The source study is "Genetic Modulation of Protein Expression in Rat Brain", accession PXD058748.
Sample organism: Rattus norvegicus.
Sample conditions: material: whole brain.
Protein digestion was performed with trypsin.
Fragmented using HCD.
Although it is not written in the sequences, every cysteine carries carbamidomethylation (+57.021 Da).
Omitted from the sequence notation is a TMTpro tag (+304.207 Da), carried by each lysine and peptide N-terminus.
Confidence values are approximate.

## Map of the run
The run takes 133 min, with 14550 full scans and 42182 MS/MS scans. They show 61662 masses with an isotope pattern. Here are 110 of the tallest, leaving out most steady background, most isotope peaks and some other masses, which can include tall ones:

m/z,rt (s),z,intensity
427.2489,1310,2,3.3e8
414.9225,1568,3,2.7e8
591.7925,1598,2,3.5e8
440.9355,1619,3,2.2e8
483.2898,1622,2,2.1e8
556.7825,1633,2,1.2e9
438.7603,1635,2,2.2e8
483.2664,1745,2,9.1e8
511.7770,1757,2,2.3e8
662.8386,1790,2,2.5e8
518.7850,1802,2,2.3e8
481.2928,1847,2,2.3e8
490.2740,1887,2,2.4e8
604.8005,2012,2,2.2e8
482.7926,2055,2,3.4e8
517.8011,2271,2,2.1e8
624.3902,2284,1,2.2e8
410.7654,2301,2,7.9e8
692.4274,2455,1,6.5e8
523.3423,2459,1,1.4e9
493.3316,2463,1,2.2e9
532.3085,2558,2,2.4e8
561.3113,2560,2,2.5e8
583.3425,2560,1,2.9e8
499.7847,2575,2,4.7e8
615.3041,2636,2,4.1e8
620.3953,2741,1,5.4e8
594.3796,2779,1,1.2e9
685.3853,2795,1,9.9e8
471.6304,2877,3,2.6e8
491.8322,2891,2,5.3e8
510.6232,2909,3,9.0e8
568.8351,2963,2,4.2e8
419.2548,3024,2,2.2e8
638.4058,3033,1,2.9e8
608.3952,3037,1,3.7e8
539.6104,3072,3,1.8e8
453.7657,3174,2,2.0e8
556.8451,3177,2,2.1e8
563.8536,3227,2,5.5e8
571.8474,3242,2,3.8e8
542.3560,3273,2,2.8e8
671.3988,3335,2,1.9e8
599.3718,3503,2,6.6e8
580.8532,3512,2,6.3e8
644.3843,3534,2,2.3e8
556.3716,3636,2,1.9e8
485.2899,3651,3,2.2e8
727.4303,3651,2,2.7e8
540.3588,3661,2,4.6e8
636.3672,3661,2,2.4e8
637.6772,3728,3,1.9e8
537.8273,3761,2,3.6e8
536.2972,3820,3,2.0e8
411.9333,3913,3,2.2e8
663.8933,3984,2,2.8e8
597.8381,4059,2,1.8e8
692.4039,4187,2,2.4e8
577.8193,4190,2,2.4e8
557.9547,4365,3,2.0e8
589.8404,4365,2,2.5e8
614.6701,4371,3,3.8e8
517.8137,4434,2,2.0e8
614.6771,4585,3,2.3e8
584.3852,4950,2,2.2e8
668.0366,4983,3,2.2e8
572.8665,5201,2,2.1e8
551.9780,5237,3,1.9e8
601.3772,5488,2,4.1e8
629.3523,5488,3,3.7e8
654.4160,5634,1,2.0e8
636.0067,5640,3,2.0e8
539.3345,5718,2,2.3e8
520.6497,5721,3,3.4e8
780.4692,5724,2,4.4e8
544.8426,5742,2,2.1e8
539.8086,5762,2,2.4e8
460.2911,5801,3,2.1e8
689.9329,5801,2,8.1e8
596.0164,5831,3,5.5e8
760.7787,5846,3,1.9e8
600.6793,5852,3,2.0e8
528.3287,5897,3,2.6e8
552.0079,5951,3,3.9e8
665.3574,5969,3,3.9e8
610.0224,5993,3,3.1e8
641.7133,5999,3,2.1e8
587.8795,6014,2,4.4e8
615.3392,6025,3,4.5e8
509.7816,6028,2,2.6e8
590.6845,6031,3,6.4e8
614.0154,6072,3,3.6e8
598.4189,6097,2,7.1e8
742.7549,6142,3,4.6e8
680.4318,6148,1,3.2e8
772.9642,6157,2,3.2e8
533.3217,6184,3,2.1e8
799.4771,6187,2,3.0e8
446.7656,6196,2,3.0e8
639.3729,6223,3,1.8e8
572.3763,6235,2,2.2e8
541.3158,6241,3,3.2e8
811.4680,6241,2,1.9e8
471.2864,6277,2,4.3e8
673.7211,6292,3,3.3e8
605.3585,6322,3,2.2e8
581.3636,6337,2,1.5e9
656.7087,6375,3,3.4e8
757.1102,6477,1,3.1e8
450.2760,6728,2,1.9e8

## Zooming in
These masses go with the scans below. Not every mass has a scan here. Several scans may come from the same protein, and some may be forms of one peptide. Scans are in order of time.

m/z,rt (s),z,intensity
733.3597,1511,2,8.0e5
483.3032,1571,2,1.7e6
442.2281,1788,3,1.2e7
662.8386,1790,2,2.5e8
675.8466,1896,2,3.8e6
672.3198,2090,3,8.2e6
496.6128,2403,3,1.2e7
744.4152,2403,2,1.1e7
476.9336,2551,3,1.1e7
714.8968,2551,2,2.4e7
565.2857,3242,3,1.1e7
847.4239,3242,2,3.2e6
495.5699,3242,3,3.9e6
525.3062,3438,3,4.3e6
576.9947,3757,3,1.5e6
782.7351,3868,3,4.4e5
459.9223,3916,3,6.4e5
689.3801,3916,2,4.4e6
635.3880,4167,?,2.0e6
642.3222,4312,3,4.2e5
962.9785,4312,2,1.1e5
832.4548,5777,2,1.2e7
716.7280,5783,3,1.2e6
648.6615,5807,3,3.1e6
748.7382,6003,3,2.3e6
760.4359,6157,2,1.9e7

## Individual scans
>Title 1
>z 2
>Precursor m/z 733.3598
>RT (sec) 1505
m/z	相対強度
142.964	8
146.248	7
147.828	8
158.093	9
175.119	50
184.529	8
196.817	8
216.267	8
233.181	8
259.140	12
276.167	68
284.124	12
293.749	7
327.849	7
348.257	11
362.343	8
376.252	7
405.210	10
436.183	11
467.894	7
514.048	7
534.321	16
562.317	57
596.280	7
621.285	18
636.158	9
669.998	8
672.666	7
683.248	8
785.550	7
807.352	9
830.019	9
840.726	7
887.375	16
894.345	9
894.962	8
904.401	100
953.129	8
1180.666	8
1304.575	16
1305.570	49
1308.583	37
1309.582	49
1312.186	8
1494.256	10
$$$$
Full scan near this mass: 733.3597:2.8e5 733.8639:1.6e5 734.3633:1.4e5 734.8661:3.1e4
Explained peaks: 175.119 [y1 +R] | 276.167 [y2 +T] | 405.210 [y3 +E] | 621.285 [y5 +SE] | 807.352 [y7 +GE] | 904.401 [y8 +P] | 376.252 [b1 +A] | 562.317 [b3 +GE] | 158.093 [y1-NH3] | 259.140 [y2-NH3] | 887.375 [y8-NH3] | 348.257 [a1] | 534.321 [a3] | 284.124 [int. GEP]
Top hit: AGEPGESEETR [99%]
Source protein: Transcription initiation factor TFIID subunit 11 (Taf11, Q5U1X0)

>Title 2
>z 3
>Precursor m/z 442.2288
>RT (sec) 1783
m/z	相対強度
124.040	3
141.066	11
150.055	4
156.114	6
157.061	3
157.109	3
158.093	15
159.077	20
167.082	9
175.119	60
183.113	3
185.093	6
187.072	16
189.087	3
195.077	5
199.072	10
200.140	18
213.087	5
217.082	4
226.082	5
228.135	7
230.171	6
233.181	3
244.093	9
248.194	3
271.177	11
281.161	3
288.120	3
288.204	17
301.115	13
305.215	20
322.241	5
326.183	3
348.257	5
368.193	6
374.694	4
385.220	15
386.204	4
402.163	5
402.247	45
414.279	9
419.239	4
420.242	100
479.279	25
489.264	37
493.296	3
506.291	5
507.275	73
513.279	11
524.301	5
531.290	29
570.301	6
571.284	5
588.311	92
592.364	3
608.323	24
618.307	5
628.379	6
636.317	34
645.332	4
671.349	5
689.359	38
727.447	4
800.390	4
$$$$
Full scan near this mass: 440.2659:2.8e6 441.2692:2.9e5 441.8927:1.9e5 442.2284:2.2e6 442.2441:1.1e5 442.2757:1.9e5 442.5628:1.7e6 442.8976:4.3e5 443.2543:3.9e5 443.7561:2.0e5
Explained peaks: 175.119 [y1 +R] | 288.204 [y2 +I] | 402.247 [y3 +N] | 531.290 [y4 +E] | 588.311 [y5 +G] | 689.359 [y6 +T] | 420.242 [b1 +D] | 507.275 [b2 +S] | 636.317 [b3 +E] | 157.109 [y1-H2O] | 158.093 [y1-NH3] | 271.177 [y2-NH3] | 385.220 [y3-NH3] | 513.279 [y4-H2O] | 570.301 [y5-H2O] | 571.284 [y5-NH3] | 671.349 [y6-H2O] | 800.390 [y7-H2O] | 489.264 [b2-H2O] | 618.307 [b3-H2O] | 479.279 [a2] | 608.323 [a3] | 141.066 [int. TG-H2O] | 159.077 [int. TG] | 187.072 [int. GE] | 189.087 [int. SE-CO] | 199.072 [int. SE-H2O] | 200.140 [int. NI-CO] | 217.082 [int. SE] | 226.082 [int. EN-H2O] | 228.135 [int. NI] | 244.093 [int. EN] | 288.120 [int. ETG] | 301.115 [int. GEN] | 402.163 [int. TGEN] | 305.215 [whole tag]
Top hit: DSETGENIR [99%]
Source protein: Stress-70 protein, mitochondrial (Hspa9, P48721)

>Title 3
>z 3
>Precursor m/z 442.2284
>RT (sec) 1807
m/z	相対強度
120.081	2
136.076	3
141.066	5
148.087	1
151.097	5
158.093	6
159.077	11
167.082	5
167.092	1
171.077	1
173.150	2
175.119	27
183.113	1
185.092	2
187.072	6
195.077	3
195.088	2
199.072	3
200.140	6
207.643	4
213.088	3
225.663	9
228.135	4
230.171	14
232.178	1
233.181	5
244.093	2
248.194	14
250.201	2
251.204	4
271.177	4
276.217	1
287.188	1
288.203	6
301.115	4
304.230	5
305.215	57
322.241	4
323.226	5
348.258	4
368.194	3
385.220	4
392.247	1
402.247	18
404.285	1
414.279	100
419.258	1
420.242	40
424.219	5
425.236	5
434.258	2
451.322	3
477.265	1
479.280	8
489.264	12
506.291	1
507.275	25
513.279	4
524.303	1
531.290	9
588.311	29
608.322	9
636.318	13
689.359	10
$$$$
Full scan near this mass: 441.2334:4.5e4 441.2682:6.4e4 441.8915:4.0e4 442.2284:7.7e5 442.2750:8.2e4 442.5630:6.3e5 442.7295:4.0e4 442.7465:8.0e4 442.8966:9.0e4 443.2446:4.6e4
The same precursor as scan 2 and at about the same time. The peaks in common include that scan's b2, b3, y1, y2, y3, y4, y5 and y6.
Explained peaks: 175.119 [y1 +R] | 288.203 [y2 +I] | 402.247 [y3 +N] | 531.290 [y4 +E] | 588.311 [y5 +G] | 689.359 [y6 +T] | 420.242 [b1 +D] | 507.275 [b2 +S] | 636.318 [b3 +E] | 158.093 [y1-NH3] | 271.177 [y2-NH3] | 385.220 [y3-NH3] | 513.279 [y4-H2O] | 489.264 [b2-H2O] | 392.247 [a1] | 479.280 [a2] | 608.322 [a3] | 141.066 [int. TG-H2O] | 159.077 [int. TG] | 187.072 [int. GE] | 200.140 [int. NI-CO] | 228.135 [int. NI] | 244.093 [int. EN] | 301.115 [int. GEN] | 305.215 [whole tag]
Top hit: DSETGENIR [99%]
Source protein: Stress-70 protein, mitochondrial (Hspa9, P48721)

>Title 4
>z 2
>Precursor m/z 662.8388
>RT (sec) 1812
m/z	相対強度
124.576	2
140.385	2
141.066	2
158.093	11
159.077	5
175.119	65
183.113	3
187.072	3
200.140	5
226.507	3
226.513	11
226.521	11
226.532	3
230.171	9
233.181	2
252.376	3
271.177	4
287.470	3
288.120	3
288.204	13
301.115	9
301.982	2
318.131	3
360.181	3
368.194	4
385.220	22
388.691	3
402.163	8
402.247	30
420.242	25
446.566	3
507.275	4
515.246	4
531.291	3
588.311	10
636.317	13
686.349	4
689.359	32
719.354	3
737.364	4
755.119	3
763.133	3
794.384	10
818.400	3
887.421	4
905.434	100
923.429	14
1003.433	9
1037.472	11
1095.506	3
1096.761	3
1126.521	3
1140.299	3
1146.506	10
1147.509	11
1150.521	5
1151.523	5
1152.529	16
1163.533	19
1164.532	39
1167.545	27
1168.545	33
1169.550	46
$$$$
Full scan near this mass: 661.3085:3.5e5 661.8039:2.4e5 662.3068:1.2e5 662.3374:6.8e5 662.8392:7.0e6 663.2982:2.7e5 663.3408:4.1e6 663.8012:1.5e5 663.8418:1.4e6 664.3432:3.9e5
The same neutral mass as scan 3, at another charge and at about the same time. Shared peaks include that scan's b2, b3, y1, y2, y3, y4, y5 and y6.
Explained peaks: 175.119 [y1 +R] | 288.204 [y2 +I] | 402.247 [y3 +N] | 531.291 [y4 +E] | 588.311 [y5 +G] | 689.359 [y6 +T] | 818.400 [y7 +E] | 905.434 [y8 +S] | 420.242 [b1 +D] | 507.275 [b2 +S] | 636.317 [b3 +E] | 737.364 [b4 +T] | 794.384 [b5 +G] | 923.429 [b6 +E] | 1037.472 [b7 +N] | 158.093 [y1-NH3] | 271.177 [y2-NH3] | 385.220 [y3-NH3] | 887.421 [y8-H2O] | 719.354 [b4-H2O] | 141.066 [int. TG-H2O] | 159.077 [int. TG] | 187.072 [int. GE] | 288.120 [int. ETG] | 301.115 [int. GEN] | 318.131 [int. SET] | 402.163 [int. TGEN]
Top hit: DSETGENIR [99%]
Source protein: Stress-70 protein, mitochondrial (Hspa9, P48721)

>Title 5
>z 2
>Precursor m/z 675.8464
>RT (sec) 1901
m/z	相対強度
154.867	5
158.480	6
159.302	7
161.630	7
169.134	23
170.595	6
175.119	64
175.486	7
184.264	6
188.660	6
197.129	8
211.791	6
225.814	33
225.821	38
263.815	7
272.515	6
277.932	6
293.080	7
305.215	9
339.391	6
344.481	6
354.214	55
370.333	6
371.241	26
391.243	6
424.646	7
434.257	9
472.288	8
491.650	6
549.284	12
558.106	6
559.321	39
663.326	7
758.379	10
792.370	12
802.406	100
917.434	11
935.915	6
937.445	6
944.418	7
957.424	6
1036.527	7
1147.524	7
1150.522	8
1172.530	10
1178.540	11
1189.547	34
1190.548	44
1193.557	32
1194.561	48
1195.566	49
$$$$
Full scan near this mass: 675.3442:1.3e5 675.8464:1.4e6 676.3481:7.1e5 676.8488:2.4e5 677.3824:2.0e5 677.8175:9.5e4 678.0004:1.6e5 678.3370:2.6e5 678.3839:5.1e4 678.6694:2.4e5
Explained peaks: 175.119 [y1 +R] | 371.241 [y3 +PV] | 472.288 [y4 +T] | 559.321 [y5 +S] | 802.406 [y8 +GGE] | 917.434 [y9 +D] | 434.257 [b1 +E] | 549.284 [b2 +D] | 663.326 [b4 +GG] | 792.370 [b5 +E] | 354.214 [y3-NH3] | 305.215 [whole tag]
Top hit: EDGGESTPVR [99%]
Source protein: Microtubule crosslinking factor 1 (Mtcl1, A0A8I6AVZ7)

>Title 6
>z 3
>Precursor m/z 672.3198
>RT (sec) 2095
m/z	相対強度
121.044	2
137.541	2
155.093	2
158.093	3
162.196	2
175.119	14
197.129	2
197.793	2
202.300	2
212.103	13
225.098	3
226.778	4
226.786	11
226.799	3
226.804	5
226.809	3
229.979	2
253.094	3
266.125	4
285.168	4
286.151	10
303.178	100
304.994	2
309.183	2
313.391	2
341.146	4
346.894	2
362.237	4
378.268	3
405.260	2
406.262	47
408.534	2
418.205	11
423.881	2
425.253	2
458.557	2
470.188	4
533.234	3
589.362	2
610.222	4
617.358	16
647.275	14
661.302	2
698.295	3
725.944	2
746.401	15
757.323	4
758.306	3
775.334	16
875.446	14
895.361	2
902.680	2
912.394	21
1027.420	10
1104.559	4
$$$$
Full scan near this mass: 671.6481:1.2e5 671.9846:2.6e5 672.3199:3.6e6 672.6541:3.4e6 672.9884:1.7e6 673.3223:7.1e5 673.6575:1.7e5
Explained peaks: 175.119 [y1 +R] | 303.178 [y2 +Q] | 418.205 [y3 +D] | 533.234 [y4 +D] | 647.275 [y5 +N] | 775.334 [y6 +Q] | 912.394 [y7 +H] | 1027.420 [y8 +D] | 406.262 [b1 +T] | 617.358 [b3 +PN] | 746.401 [b4 +E] | 875.446 [b5 +E] | 158.093 [y1-NH3] | 285.168 [y2-H2O] | 286.151 [y2-NH3] | 757.323 [y6-H2O] | 758.306 [y6-NH3] | 895.361 [y7-NH3] | 378.268 [a1] | 589.362 [a3] | 212.103 [int. PN] | 225.098 [int. DH-CO] | 253.094 [int. DH] | 266.125 [int. HQ] | 341.146 [int. PNE] | 470.188 [int. PNEE] | 698.295 [int. PNEEID]
Top hit: TPNEEIDHQNDDQR [99%]
Source protein: Dedicator of cytokinesis 7 (Dock7, A0A8I6ACL2)

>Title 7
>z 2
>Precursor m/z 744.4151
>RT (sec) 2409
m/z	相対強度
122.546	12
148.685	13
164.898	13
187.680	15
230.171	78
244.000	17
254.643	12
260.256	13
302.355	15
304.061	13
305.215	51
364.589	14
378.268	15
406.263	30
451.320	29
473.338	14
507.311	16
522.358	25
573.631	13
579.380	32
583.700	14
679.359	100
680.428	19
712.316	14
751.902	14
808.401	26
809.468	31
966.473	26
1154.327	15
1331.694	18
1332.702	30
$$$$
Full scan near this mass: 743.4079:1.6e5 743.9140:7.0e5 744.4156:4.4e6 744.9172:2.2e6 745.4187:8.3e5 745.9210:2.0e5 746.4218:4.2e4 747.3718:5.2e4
Explained peaks: 451.320 [y1 +K] | 522.358 [y2 +A] | 579.380 [y3 +G] | 680.428 [y4 +T] | 809.468 [y5 +E] | 406.263 [b1 +T] | 507.311 [b2 +T] | 679.359 [b4 +GD] | 808.401 [b5 +E] | 966.473 [b7 +TG] | 378.268 [a1] | 305.215 [whole tag]
Top hit: TTGDETGAK [99%]
Source protein: Small ribosomal subunit protein eS1 (Rps3a, P49242)

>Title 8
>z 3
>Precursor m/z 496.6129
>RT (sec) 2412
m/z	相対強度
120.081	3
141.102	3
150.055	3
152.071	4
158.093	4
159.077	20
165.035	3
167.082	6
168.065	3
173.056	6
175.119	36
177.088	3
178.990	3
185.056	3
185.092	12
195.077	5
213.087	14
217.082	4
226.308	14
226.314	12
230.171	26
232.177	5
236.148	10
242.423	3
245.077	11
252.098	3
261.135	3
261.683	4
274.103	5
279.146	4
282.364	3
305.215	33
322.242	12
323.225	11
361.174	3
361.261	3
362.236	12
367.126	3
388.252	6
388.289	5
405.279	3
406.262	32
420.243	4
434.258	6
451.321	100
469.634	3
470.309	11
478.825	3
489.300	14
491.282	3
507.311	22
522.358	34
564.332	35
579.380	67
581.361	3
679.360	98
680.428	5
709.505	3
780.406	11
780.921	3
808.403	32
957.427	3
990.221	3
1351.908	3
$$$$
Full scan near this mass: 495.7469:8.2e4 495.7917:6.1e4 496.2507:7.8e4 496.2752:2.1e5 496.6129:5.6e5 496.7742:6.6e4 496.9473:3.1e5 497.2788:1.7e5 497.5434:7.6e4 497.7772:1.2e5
Same neutral mass as scan 7, in a different charge state and at about the same time. Recurring here: that scan's b1, b2, b4, b5, y1, y2, y3 and y4.
Explained peaks: 451.321 [y1 +K] | 522.358 [y2 +A] | 261.683 [y2++] | 579.380 [y3 +G] | 680.428 [y4 +T] | 406.262 [b1 +T] | 507.311 [b2 +T] | 564.332 [b3 +G] | 679.360 [b4 +D] | 808.403 [b5 +E] | 489.300 [b2-H2O] | 780.406 [a5] | 159.077 [int. TG] | 173.056 [int. GD] | 217.082 [int. DE-CO] | 245.077 [int. DE] | 274.103 [int. TGD] | 305.215 [whole tag]
Top hit: TTGDETGAK [99%]
Source protein: Small ribosomal subunit protein eS1 (Rps3a, P49242)

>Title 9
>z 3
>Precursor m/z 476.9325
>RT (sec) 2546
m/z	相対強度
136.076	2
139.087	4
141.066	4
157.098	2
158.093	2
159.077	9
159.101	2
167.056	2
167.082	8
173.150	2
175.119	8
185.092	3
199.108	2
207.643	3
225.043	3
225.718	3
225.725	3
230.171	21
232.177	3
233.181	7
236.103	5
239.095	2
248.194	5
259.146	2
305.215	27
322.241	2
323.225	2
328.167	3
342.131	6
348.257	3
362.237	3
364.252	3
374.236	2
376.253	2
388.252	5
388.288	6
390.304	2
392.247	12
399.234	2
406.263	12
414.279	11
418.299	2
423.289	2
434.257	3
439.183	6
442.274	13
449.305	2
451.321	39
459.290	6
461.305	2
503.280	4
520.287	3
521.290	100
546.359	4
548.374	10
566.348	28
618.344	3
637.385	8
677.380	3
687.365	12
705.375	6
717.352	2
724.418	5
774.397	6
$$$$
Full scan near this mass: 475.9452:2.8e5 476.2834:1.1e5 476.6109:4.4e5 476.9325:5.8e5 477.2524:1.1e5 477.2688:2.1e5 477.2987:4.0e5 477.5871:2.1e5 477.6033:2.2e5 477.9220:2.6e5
Explained peaks: 451.321 [y1 +K] | 566.348 [y2 +D] | 637.385 [y3 +A] | 724.418 [y4 +S] | 406.263 [b1 +T] | 521.290 [b2 +D] | 618.344 [b3 +P] | 705.375 [b4 +S] | 503.280 [b2-H2O] | 687.365 [b4-H2O] | 774.397 [b5-H2O] | 677.380 [a4] | 141.066 [int. SA-H2O] | 157.098 [int. PS-CO] | 159.077 [int. SA] | 167.082 [int. PS-H2O] | 185.092 [int. PS] | 305.215 [whole tag]
Top hit: TDPSSADK [99%]
Source protein: GrpE protein homolog 1, mitochondrial (Grpel1, P97576)

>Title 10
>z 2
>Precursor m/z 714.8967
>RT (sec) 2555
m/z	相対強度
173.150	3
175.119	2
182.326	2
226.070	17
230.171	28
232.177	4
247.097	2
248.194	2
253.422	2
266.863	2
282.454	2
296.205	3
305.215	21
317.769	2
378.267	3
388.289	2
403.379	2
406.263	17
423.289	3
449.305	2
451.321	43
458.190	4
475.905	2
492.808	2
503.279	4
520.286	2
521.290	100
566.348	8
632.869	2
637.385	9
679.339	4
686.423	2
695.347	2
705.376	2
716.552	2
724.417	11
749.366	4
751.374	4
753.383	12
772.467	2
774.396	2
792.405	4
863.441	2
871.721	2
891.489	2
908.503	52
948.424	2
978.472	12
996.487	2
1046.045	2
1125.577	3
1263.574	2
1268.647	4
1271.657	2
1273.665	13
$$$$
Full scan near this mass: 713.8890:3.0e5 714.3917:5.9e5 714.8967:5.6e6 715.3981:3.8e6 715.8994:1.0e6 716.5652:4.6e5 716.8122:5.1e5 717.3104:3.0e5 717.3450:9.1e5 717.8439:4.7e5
The same neutral mass as scan 9, at another charge and at about the same time. Recurring here: that scan's b1, b2, b4, y1, y2, y3 and y4.
Explained peaks: 451.321 [y1 +K] | 566.348 [y2 +D] | 637.385 [y3 +A] | 724.417 [y4 +S] | 908.503 [y6 +PS] | 406.263 [b1 +T] | 521.290 [b2 +D] | 705.376 [b4 +PS] | 792.405 [b5 +S] | 863.441 [b6 +A] | 978.472 [b7 +D] | 503.279 [b2-H2O] | 774.396 [b5-H2O] | 378.267 [a1] | 458.190 [int. PSSAD] | 305.215 [whole tag]
Top hit: TDPSSADK [99%]
Source protein: GrpE protein homolog 1, mitochondrial (Grpel1, P97576)

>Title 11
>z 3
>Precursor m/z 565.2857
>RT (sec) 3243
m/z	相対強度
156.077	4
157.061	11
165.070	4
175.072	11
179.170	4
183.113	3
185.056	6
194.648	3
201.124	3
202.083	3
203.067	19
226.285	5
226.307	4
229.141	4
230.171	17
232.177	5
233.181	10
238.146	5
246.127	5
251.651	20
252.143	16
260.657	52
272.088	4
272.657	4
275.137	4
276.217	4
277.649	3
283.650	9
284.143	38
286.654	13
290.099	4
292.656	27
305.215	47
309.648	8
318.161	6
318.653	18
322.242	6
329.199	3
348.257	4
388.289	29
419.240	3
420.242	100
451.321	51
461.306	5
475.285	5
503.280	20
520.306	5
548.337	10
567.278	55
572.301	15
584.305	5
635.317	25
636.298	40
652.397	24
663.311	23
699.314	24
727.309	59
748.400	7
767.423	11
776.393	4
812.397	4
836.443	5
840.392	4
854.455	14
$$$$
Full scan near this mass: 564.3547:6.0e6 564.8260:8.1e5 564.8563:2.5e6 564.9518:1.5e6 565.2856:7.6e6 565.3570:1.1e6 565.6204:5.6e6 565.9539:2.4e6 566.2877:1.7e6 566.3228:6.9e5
Explained peaks: 451.321 [y1 +K] | 652.397 [y3 +SN] | 767.423 [y4 +D] | 854.455 [y5 +S] | 420.242 [b1 +D] | 567.278 [b2 +M[Oxidation]] | 727.309 [b3 +C] | 840.392 [b4 +L] | 548.337 [y2-NH3] | 836.443 [y5-H2O] | 503.280 [b2-CH4SO] | 663.311 [b3-CH4SO] | 776.393 [b4-CH4SO] | 699.314 [a3] | 812.397 [a4] | 272.088 [int. SDS-H2O] | 290.099 [int. SDS] | 305.215 [whole tag]
Top hit: DM[Oxidation]CLSDSNK [99%]
Source protein: Synaptic vesicle glycoprotein 2A (Sv2a, Q02563)

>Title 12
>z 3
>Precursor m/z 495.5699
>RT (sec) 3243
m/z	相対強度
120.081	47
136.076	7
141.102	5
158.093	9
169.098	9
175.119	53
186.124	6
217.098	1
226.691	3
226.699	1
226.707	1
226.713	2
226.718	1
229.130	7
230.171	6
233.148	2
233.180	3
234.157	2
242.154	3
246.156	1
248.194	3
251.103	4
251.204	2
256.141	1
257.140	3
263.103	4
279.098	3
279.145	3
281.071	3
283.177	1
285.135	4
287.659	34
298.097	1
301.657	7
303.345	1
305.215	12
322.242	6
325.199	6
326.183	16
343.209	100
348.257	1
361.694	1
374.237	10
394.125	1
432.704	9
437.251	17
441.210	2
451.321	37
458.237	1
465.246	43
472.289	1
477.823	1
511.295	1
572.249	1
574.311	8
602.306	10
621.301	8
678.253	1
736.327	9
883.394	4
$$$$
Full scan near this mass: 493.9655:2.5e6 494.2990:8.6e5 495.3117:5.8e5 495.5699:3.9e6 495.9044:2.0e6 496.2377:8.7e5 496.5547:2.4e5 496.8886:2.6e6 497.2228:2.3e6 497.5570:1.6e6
Explained peaks: 175.119 [y1 +R] | 246.156 [y2 +A] | 343.209 [y3 +P] | 458.237 [y4 +D] | 621.301 [y5 +Y] | 736.327 [y6 +D] | 883.394 [y7 +F] | 465.246 [b1 +C] | 602.306 [b2 +H] | 301.657 [b2++] | 432.704 [b4++ +FD] | 158.093 [y1-NH3] | 229.130 [y2-NH3] | 325.199 [y3-H2O] | 326.183 [y3-NH3] | 441.210 [y4-NH3] | 437.251 [a1] | 574.311 [a2] | 141.102 [int. PA-CO] | 169.098 [int. PA] | 251.103 [int. DY-CO] | 257.140 [int. HF-CO] | 263.103 [int. FD] | 279.098 [int. DY] | 285.135 [int. HF] | 394.125 [int. DYD] | 120.081 [F immonium] | 136.076 [Y immonium] | 305.215 [whole tag]
Top hit: CHFDYDPAR [99%]
Source protein: MAGUK p55 subfamily member 2 (Mpp2, D3ZAA9)

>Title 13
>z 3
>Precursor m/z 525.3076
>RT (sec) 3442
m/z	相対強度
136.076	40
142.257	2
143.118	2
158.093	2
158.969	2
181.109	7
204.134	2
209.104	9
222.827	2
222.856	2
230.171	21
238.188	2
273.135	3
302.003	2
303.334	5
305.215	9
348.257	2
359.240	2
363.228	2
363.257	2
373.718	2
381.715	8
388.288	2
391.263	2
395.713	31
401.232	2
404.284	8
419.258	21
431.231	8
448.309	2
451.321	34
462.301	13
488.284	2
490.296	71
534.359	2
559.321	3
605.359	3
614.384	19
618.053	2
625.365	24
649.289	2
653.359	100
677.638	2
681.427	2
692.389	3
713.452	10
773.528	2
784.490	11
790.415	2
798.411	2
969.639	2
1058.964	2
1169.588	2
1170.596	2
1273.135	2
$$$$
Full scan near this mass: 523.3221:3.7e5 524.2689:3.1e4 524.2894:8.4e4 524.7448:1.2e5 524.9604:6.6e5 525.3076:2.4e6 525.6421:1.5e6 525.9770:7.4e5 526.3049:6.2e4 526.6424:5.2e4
Explained peaks: 451.321 [y1 +K] | 614.384 [y2 +Y] | 713.452 [y3 +V] | 784.490 [y4 +A] | 419.258 [b1 +N] | 490.296 [b2 +A] | 653.359 [b3 +Y] | 790.415 [b4 +H] | 395.713 [b4++] | 431.231 [b5++ +A] | 391.263 [a1] | 462.301 [a2] | 625.365 [a3] | 181.109 [int. HA-CO] | 209.104 [int. HA] | 136.076 [Y immonium] | 305.215 [whole tag]
Top hit: NAYHAVYK [99%]
Source protein: Nck-associated protein 1 (Nckap1, P55161)

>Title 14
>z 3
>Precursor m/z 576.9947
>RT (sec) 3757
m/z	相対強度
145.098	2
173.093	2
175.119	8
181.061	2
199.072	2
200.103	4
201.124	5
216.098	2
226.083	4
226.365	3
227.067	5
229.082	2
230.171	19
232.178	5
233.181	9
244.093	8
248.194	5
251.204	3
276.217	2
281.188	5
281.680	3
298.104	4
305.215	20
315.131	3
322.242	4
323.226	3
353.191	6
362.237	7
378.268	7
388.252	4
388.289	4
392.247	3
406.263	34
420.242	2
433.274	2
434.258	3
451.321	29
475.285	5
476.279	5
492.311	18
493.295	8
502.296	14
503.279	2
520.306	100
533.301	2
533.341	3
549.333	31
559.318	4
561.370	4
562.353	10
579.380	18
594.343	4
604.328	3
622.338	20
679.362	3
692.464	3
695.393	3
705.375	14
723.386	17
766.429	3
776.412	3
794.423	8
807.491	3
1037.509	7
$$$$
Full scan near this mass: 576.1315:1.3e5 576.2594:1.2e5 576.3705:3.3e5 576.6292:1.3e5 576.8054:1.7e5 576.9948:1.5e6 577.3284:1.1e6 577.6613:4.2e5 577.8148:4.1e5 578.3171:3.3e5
Explained peaks: 451.321 [y1 +K] | 579.380 [y2 +Q] | 692.464 [y3 +I] | 807.491 [y4 +D] | 406.263 [b1 +T] | 493.295 [b2 +S] | 622.338 [b3 +E] | 723.386 [b4 +T] | 794.423 [b5 +A] | 1037.509 [b7 +QD] | 561.370 [y2-H2O] | 562.353 [y2-NH3] | 281.680 [y2-NH3++] | 475.285 [b2-H2O] | 604.328 [b3-H2O] | 705.375 [b4-H2O] | 776.412 [b5-H2O] | 378.268 [a1] | 594.343 [a3] | 695.393 [a4] | 766.429 [a5] | 315.131 [int. AQD] | 305.215 [whole tag]
Top hit: TSETAQDIQK [99%]
Source protein: Pleckstrin homology and RhoGEF domain containing G1 (Plekhg1, A0ABK0LJM1)

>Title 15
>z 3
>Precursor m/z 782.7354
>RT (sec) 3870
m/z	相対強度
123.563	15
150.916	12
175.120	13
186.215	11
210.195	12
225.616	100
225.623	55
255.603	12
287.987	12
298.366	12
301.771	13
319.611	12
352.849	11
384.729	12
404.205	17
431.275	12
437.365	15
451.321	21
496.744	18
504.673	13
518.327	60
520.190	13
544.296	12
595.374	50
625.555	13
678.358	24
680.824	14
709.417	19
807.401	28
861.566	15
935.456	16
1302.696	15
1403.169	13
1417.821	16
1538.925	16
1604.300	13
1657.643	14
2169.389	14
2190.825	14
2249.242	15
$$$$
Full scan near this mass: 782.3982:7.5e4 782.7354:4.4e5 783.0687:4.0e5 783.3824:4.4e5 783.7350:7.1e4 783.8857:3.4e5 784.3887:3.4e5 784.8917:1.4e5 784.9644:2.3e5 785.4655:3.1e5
Explained peaks: 451.321 [y1 +K] | 595.374 [y3 +SG] | 709.417 [y4 +N] | 518.327 [b2 +NV] | 678.358 [b3 +C] | 807.401 [b4 +E] | 935.456 [b5 +Q]
Top hit: NVCEQGTSTVEQNSGK [90%]
Source protein: TP53-binding protein 1 (Tp53bp1, F1M842)

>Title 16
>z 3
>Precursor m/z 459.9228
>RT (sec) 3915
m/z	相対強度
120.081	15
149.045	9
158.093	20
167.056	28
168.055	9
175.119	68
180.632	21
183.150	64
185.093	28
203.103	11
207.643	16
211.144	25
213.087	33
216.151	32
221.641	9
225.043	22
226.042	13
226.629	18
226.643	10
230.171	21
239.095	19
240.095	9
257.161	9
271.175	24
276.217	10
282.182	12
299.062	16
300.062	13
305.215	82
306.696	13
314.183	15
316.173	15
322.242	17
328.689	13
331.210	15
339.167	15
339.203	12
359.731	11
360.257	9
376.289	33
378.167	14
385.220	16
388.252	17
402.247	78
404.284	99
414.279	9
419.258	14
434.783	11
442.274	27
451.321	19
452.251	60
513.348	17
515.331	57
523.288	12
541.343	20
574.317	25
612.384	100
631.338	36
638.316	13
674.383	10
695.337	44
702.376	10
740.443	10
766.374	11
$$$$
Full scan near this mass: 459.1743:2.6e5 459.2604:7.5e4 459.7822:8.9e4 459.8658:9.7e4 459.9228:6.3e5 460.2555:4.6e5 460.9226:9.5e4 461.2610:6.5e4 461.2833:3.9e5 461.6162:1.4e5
Explained peaks: 175.119 [y1 +R] | 331.210 [y3 +GV] | 402.247 [y4 +A] | 515.331 [y5 +L] | 612.384 [y6 +P] | 306.696 [y6++] | 740.443 [y8 +GA] | 452.251 [b1 +M[Oxidation]] | 523.288 [b2 +A] | 638.316 [b3 +D] | 695.337 [b4 +G] | 766.374 [b5 +A] | 158.093 [y1-NH3] | 257.161 [y2-NH3] | 314.183 [y3-NH3] | 385.220 [y4-NH3] | 574.317 [b3-CH4SO] | 631.338 [b4-CH4SO] | 702.376 [b5-CH4SO] | 282.182 [int. APL] | 339.203 [int. GAPL] | 305.215 [whole tag]
Top hit: M[Oxidation]ADGAPLAGVR [99%]
Source protein: Synaptic vesicle glycoprotein 2A (Sv2a, Q02563)

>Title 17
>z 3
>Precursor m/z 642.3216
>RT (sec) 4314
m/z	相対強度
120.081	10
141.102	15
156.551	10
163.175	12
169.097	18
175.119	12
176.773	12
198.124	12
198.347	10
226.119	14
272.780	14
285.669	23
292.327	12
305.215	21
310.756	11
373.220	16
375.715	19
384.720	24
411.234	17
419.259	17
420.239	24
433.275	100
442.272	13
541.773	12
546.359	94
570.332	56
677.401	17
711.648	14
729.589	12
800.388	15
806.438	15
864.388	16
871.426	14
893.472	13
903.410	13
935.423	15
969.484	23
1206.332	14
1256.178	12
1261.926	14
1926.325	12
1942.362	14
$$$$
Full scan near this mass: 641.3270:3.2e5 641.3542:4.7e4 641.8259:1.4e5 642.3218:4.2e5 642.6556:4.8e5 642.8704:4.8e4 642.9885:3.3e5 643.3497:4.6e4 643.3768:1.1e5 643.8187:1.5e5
Explained peaks: 175.119 [y1 +R] | 373.220 [y3 +PT] | 864.388 [y7] | 935.423 [y8 +A] | 433.275 [b1 +Q] | 546.359 [b2 +L] | 677.401 [b3 +M] | 806.438 [b4 +E] | 893.472 [b5 +S] | 800.388 [y7-CH4SO] | 871.426 [y8-CH4SO] | 305.215 [whole tag]
Top hit: QLMESPANEM[Oxidation]TPTR [99%]
Source protein: Cytosol aminopeptidase (Lap3, Q68FS4)

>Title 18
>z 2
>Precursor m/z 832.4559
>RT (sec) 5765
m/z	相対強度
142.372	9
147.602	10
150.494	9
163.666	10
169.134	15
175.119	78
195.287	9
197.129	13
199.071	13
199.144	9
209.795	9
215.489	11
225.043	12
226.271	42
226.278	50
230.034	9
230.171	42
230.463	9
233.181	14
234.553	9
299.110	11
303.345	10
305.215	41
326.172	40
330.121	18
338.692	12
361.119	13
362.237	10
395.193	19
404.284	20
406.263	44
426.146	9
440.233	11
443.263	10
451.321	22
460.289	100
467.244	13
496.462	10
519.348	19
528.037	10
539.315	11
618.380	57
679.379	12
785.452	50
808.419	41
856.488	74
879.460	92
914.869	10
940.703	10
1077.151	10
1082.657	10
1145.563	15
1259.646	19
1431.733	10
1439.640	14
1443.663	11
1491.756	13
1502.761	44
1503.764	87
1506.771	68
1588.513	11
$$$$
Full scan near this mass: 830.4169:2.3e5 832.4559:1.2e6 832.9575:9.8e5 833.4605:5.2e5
Explained peaks: 175.119 [y1 +R] | 460.289 [y4 +SVV] | 785.452 [y7 +PVE] | 856.488 [y8 +A] | 1145.563 [y10 +CE] | 406.263 [b1 +T] | 519.348 [b2 +L] | 679.379 [b3 +C] | 808.419 [b4 +E] | 879.460 [b5 +A] | 443.263 [y4-NH3] | 326.172 [int. PVE] | 361.119 [int. CEA] | 305.215 [whole tag]
Top hit: TLCEAPVESVVR [99%]
Source protein: Aspartate--tRNA ligase, mitochondrial (Dars2, Q3KRD0)

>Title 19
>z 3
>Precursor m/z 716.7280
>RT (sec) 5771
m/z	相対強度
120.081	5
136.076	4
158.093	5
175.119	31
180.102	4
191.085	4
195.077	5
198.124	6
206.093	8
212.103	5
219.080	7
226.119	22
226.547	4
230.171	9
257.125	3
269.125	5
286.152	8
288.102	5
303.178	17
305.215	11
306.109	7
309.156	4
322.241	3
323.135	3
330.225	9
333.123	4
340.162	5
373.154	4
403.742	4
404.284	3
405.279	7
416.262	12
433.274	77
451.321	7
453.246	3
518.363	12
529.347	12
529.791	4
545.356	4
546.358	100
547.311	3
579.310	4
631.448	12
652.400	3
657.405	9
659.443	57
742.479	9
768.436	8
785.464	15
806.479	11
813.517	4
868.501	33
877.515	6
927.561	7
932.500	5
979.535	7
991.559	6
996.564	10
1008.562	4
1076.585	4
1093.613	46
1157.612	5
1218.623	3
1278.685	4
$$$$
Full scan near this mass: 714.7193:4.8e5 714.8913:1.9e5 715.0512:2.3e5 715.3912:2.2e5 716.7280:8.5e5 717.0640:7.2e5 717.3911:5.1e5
Explained peaks: 175.119 [y1 +R] | 303.178 [y2 +Q] | 416.262 [y3 +I] | 529.347 [y4 +L] | 657.405 [y5 +Q] | 785.464 [y6 +Q] | 932.500 [y7 +M[Oxidation]] | 1157.612 [y9 +PQ] | 579.310 [y9++] | 433.274 [b1 +Q] | 546.358 [b2 +L] | 659.443 [b3 +I] | 806.479 [b4 +M[Oxidation]] | 877.515 [b5 +A] | 991.559 [b6 +N] | 158.093 [y1-NH3] | 286.152 [y2-NH3] | 768.436 [y6-NH3] | 868.501 [y7-CH4SO] | 996.564 [y8-CH4SO] | 1093.613 [y9-CH4SO] | 547.311 [y9-CH4SO++] | 742.479 [b4-CH4SO] | 813.517 [b5-CH4SO] | 927.561 [b6-CH4SO] | 405.279 [a1] | 518.363 [a2] | 631.448 [a3] | 191.085 [int. M[Oxidation]A-CO] | 198.124 [int. PQ-CO] | 212.103 [int. NP] | 219.080 [int. M[Oxidation]A] | 226.119 [int. PQ] | 257.125 [int. QQ] | 333.123 [int. M[Oxidation]AN] | 340.162 [int. NPQ] | 373.154 [int. PQM[Oxidation]] | 305.215 [whole tag]
Top hit: QLIM[Oxidation]ANPQM[Oxidation]QQLIQR [99%]
Source protein: Ubiquilin-1 (Ubqln1, Q9JJP9)

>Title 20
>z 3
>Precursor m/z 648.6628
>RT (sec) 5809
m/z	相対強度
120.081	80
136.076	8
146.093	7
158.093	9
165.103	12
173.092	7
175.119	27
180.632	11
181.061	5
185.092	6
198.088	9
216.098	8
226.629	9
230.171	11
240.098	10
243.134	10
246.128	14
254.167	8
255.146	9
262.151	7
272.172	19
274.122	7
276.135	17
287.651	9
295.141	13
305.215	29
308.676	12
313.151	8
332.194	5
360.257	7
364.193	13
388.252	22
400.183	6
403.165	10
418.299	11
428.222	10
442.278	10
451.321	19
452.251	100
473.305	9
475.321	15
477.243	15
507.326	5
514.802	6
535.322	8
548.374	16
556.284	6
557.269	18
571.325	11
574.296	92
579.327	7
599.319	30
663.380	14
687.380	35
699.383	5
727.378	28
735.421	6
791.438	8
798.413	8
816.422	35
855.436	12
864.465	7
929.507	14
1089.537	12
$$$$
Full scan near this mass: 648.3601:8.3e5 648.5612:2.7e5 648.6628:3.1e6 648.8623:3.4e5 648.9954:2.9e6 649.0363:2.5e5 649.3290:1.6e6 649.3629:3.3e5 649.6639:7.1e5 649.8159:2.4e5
Explained peaks: 175.119 [y1 +R] | 262.151 [y2 +S] | 477.243 [y4 +SQ] | 574.296 [y5 +P] | 287.651 [y5++] | 687.380 [y6 +L] | 816.422 [y7 +E] | 929.507 [y8 +L] | 1089.537 [y9 +C] | 452.251 [b1 +M[Oxidation]] | 599.319 [b2 +F] | 727.378 [b3 +Q] | 855.436 [b4 +Q] | 158.093 [y1-NH3] | 556.284 [y5-H2O] | 557.269 [y5-NH3] | 798.413 [y7-H2O] | 535.322 [b2-CH4SO] | 663.380 [b3-CH4SO] | 791.438 [b4-CH4SO] | 571.325 [a2] | 699.383 [a3] | 185.092 [int. PS] | 198.088 [int. SQ-H2O] | 216.098 [int. SQ] | 243.134 [int. LE] | 246.128 [int. CL-CO] | 274.122 [int. CL] | 276.135 [int. FQ] | 295.141 [int. PSQ-H2O] | 313.151 [int. PSQ] | 400.183 [int. PSQS] | 403.165 [int. CLE] | 120.081 [F immonium] | 305.215 [whole tag]
Top hit: M[Oxidation]FQQCLELPSQSR [99%]
Source protein: Nck-associated protein 1 (Nckap1, P55161)

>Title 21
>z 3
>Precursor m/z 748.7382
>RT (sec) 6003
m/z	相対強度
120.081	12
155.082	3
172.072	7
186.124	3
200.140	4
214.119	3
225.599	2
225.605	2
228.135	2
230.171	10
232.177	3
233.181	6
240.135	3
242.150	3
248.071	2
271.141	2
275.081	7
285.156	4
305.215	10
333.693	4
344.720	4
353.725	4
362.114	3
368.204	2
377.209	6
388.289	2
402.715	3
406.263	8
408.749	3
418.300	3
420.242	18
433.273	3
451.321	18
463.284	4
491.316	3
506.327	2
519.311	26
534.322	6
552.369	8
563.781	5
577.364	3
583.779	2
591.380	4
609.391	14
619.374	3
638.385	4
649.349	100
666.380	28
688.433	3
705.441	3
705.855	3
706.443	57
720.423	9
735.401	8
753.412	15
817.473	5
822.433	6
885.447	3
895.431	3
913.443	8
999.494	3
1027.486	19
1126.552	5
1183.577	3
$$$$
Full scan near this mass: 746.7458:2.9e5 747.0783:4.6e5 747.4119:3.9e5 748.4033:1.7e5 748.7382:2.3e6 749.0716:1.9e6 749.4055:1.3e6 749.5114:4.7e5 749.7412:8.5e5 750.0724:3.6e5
Explained peaks: 451.321 [y1 +K] | 552.369 [y2 +T] | 609.391 [y3 +G] | 706.443 [y4 +P] | 353.725 [y4++] | 420.242 [b1 +D] | 519.311 [b2 +V] | 666.380 [b3 +F] | 753.412 [b4 +S] | 913.443 [b5 +C] | 1027.486 [b6 +N] | 1126.552 [b7 +V] | 1183.577 [b8 +G] | 591.380 [y3-H2O] | 688.433 [y4-H2O] | 344.720 [y4-H2O++] | 817.473 [y5-NH3] | 408.749 [y5-H2O++] | 735.401 [b4-H2O] | 895.431 [b5-H2O] | 491.316 [a2] | 638.385 [a3] | 885.447 [a5] | 999.494 [a6] | 155.082 [int. PG] | 172.072 [int. GN] | 186.124 [int. NV-CO] | 200.140 [int. NL-CO] | 214.119 [int. NV] | 228.135 [int. NL] | 242.150 [int. LQ] | 248.071 [int. SC] | 271.141 [int. NVG] | 275.081 [int. CN] | 285.156 [int. GNL] | 362.114 [int. SCN] | 120.081 [F immonium] | 305.215 [whole tag]
Top hit: DVFSCNVGNLQPGTK [99%]
Source protein: von Willebrand factor A domain-containing protein 5A (Vwa5a, Q75WE7)

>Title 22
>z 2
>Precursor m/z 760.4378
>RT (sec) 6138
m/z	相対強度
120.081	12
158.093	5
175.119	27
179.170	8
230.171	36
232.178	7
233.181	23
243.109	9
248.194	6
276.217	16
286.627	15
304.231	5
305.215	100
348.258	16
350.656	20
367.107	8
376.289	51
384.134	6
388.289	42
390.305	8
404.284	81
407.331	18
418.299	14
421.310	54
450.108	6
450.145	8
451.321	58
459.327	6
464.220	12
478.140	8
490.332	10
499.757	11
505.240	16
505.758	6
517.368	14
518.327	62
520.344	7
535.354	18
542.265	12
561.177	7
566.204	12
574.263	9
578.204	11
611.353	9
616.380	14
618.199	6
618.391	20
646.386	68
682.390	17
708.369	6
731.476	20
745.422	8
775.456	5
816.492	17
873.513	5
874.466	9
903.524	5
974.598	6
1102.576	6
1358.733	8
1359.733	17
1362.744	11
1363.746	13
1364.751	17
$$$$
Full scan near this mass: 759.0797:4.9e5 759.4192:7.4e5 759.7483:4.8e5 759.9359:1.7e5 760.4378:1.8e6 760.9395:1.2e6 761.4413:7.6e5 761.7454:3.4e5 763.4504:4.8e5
Explained peaks: 175.119 [y1 +R] | 616.380 [y6] | 745.422 [y7 +E] | 874.466 [y8 +E] | 1102.576 [y10 +VE] | 418.299 [b1 +L] | 517.368 [b2 +V] | 775.456 [b4 +EE] | 158.093 [y1-NH3] | 390.305 [a1] | 305.215 [whole tag]
Top hit: LVEEEASILGR [90%]
Source protein: Microtubule crosslinking factor 1 (Mtcl1, A0A8I6AVZ7)

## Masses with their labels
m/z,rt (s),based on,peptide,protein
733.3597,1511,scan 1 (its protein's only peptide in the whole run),AGEPGESEETR,Taf11 (rests on one peptide)
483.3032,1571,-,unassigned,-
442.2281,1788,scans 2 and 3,DSETGENIR,Hspa9
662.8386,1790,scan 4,DSETGENIR,Hspa9
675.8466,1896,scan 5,EDGGESTPVR,Mtcl1
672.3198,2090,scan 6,TPNEEIDHQNDDQR,Dock7
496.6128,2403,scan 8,TTGDETGAK,Rps3a
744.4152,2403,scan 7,TTGDETGAK,Rps3a
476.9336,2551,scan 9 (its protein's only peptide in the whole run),TDPSSADK,Grpel1 (rests on one peptide)
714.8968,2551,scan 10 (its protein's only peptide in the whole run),TDPSSADK,Grpel1 (rests on one peptide)
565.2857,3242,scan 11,DM[Oxidation]CLSDSNK,Sv2a
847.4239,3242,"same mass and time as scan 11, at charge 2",DM[Oxidation]CLSDSNK,Sv2a
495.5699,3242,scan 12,CHFDYDPAR,Mpp2
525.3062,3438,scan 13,NAYHAVYK,Nckap1
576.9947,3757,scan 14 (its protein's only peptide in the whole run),TSETAQDIQK,Plekhg1 (rests on one peptide)
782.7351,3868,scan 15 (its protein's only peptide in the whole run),NVCEQGTSTVEQNSGK,Tp53bp1 (rests on one peptide)
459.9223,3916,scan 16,M[Oxidation]ADGAPLAGVR,Sv2a
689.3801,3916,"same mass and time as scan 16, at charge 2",M[Oxidation]ADGAPLAGVR,Sv2a
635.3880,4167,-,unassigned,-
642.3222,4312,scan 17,QLMESPANEM[Oxidation]TPTR,Lap3
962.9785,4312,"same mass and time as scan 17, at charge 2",QLMESPANEM[Oxidation]TPTR,Lap3
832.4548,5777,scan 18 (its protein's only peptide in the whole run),TLCEAPVESVVR,Dars2 (rests on one peptide)
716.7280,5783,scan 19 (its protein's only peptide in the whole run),QLIM[Oxidation]ANPQM[Oxidation]QQLIQR,Ubqln1 (rests on one peptide)
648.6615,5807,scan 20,M[Oxidation]FQQCLELPSQSR,Nckap1
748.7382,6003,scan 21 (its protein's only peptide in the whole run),DVFSCNVGNLQPGTK,Vwa5a (rests on one peptide)
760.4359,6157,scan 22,LVEEEASILGR,Mtcl1

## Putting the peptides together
- Scans 5 and 22: 2 peptides of Microtubule crosslinking factor 1 (Mtcl1, A0A8I6AVZ7). These scans cover residues 565-575 and 1850-1859 of its 1983 residues.
- Scans 11 and 16: 2 peptides of Synaptic vesicle glycoprotein 2A (Sv2a, Q02563). These scans cover residues 113-123 and 196-204 of its 742 residues.
- Scans 13 and 20: 2 peptides of Nck-associated protein 1 (Nckap1, P55161). These scans cover residues 552-564 and 1114-1121 of its 1128 residues.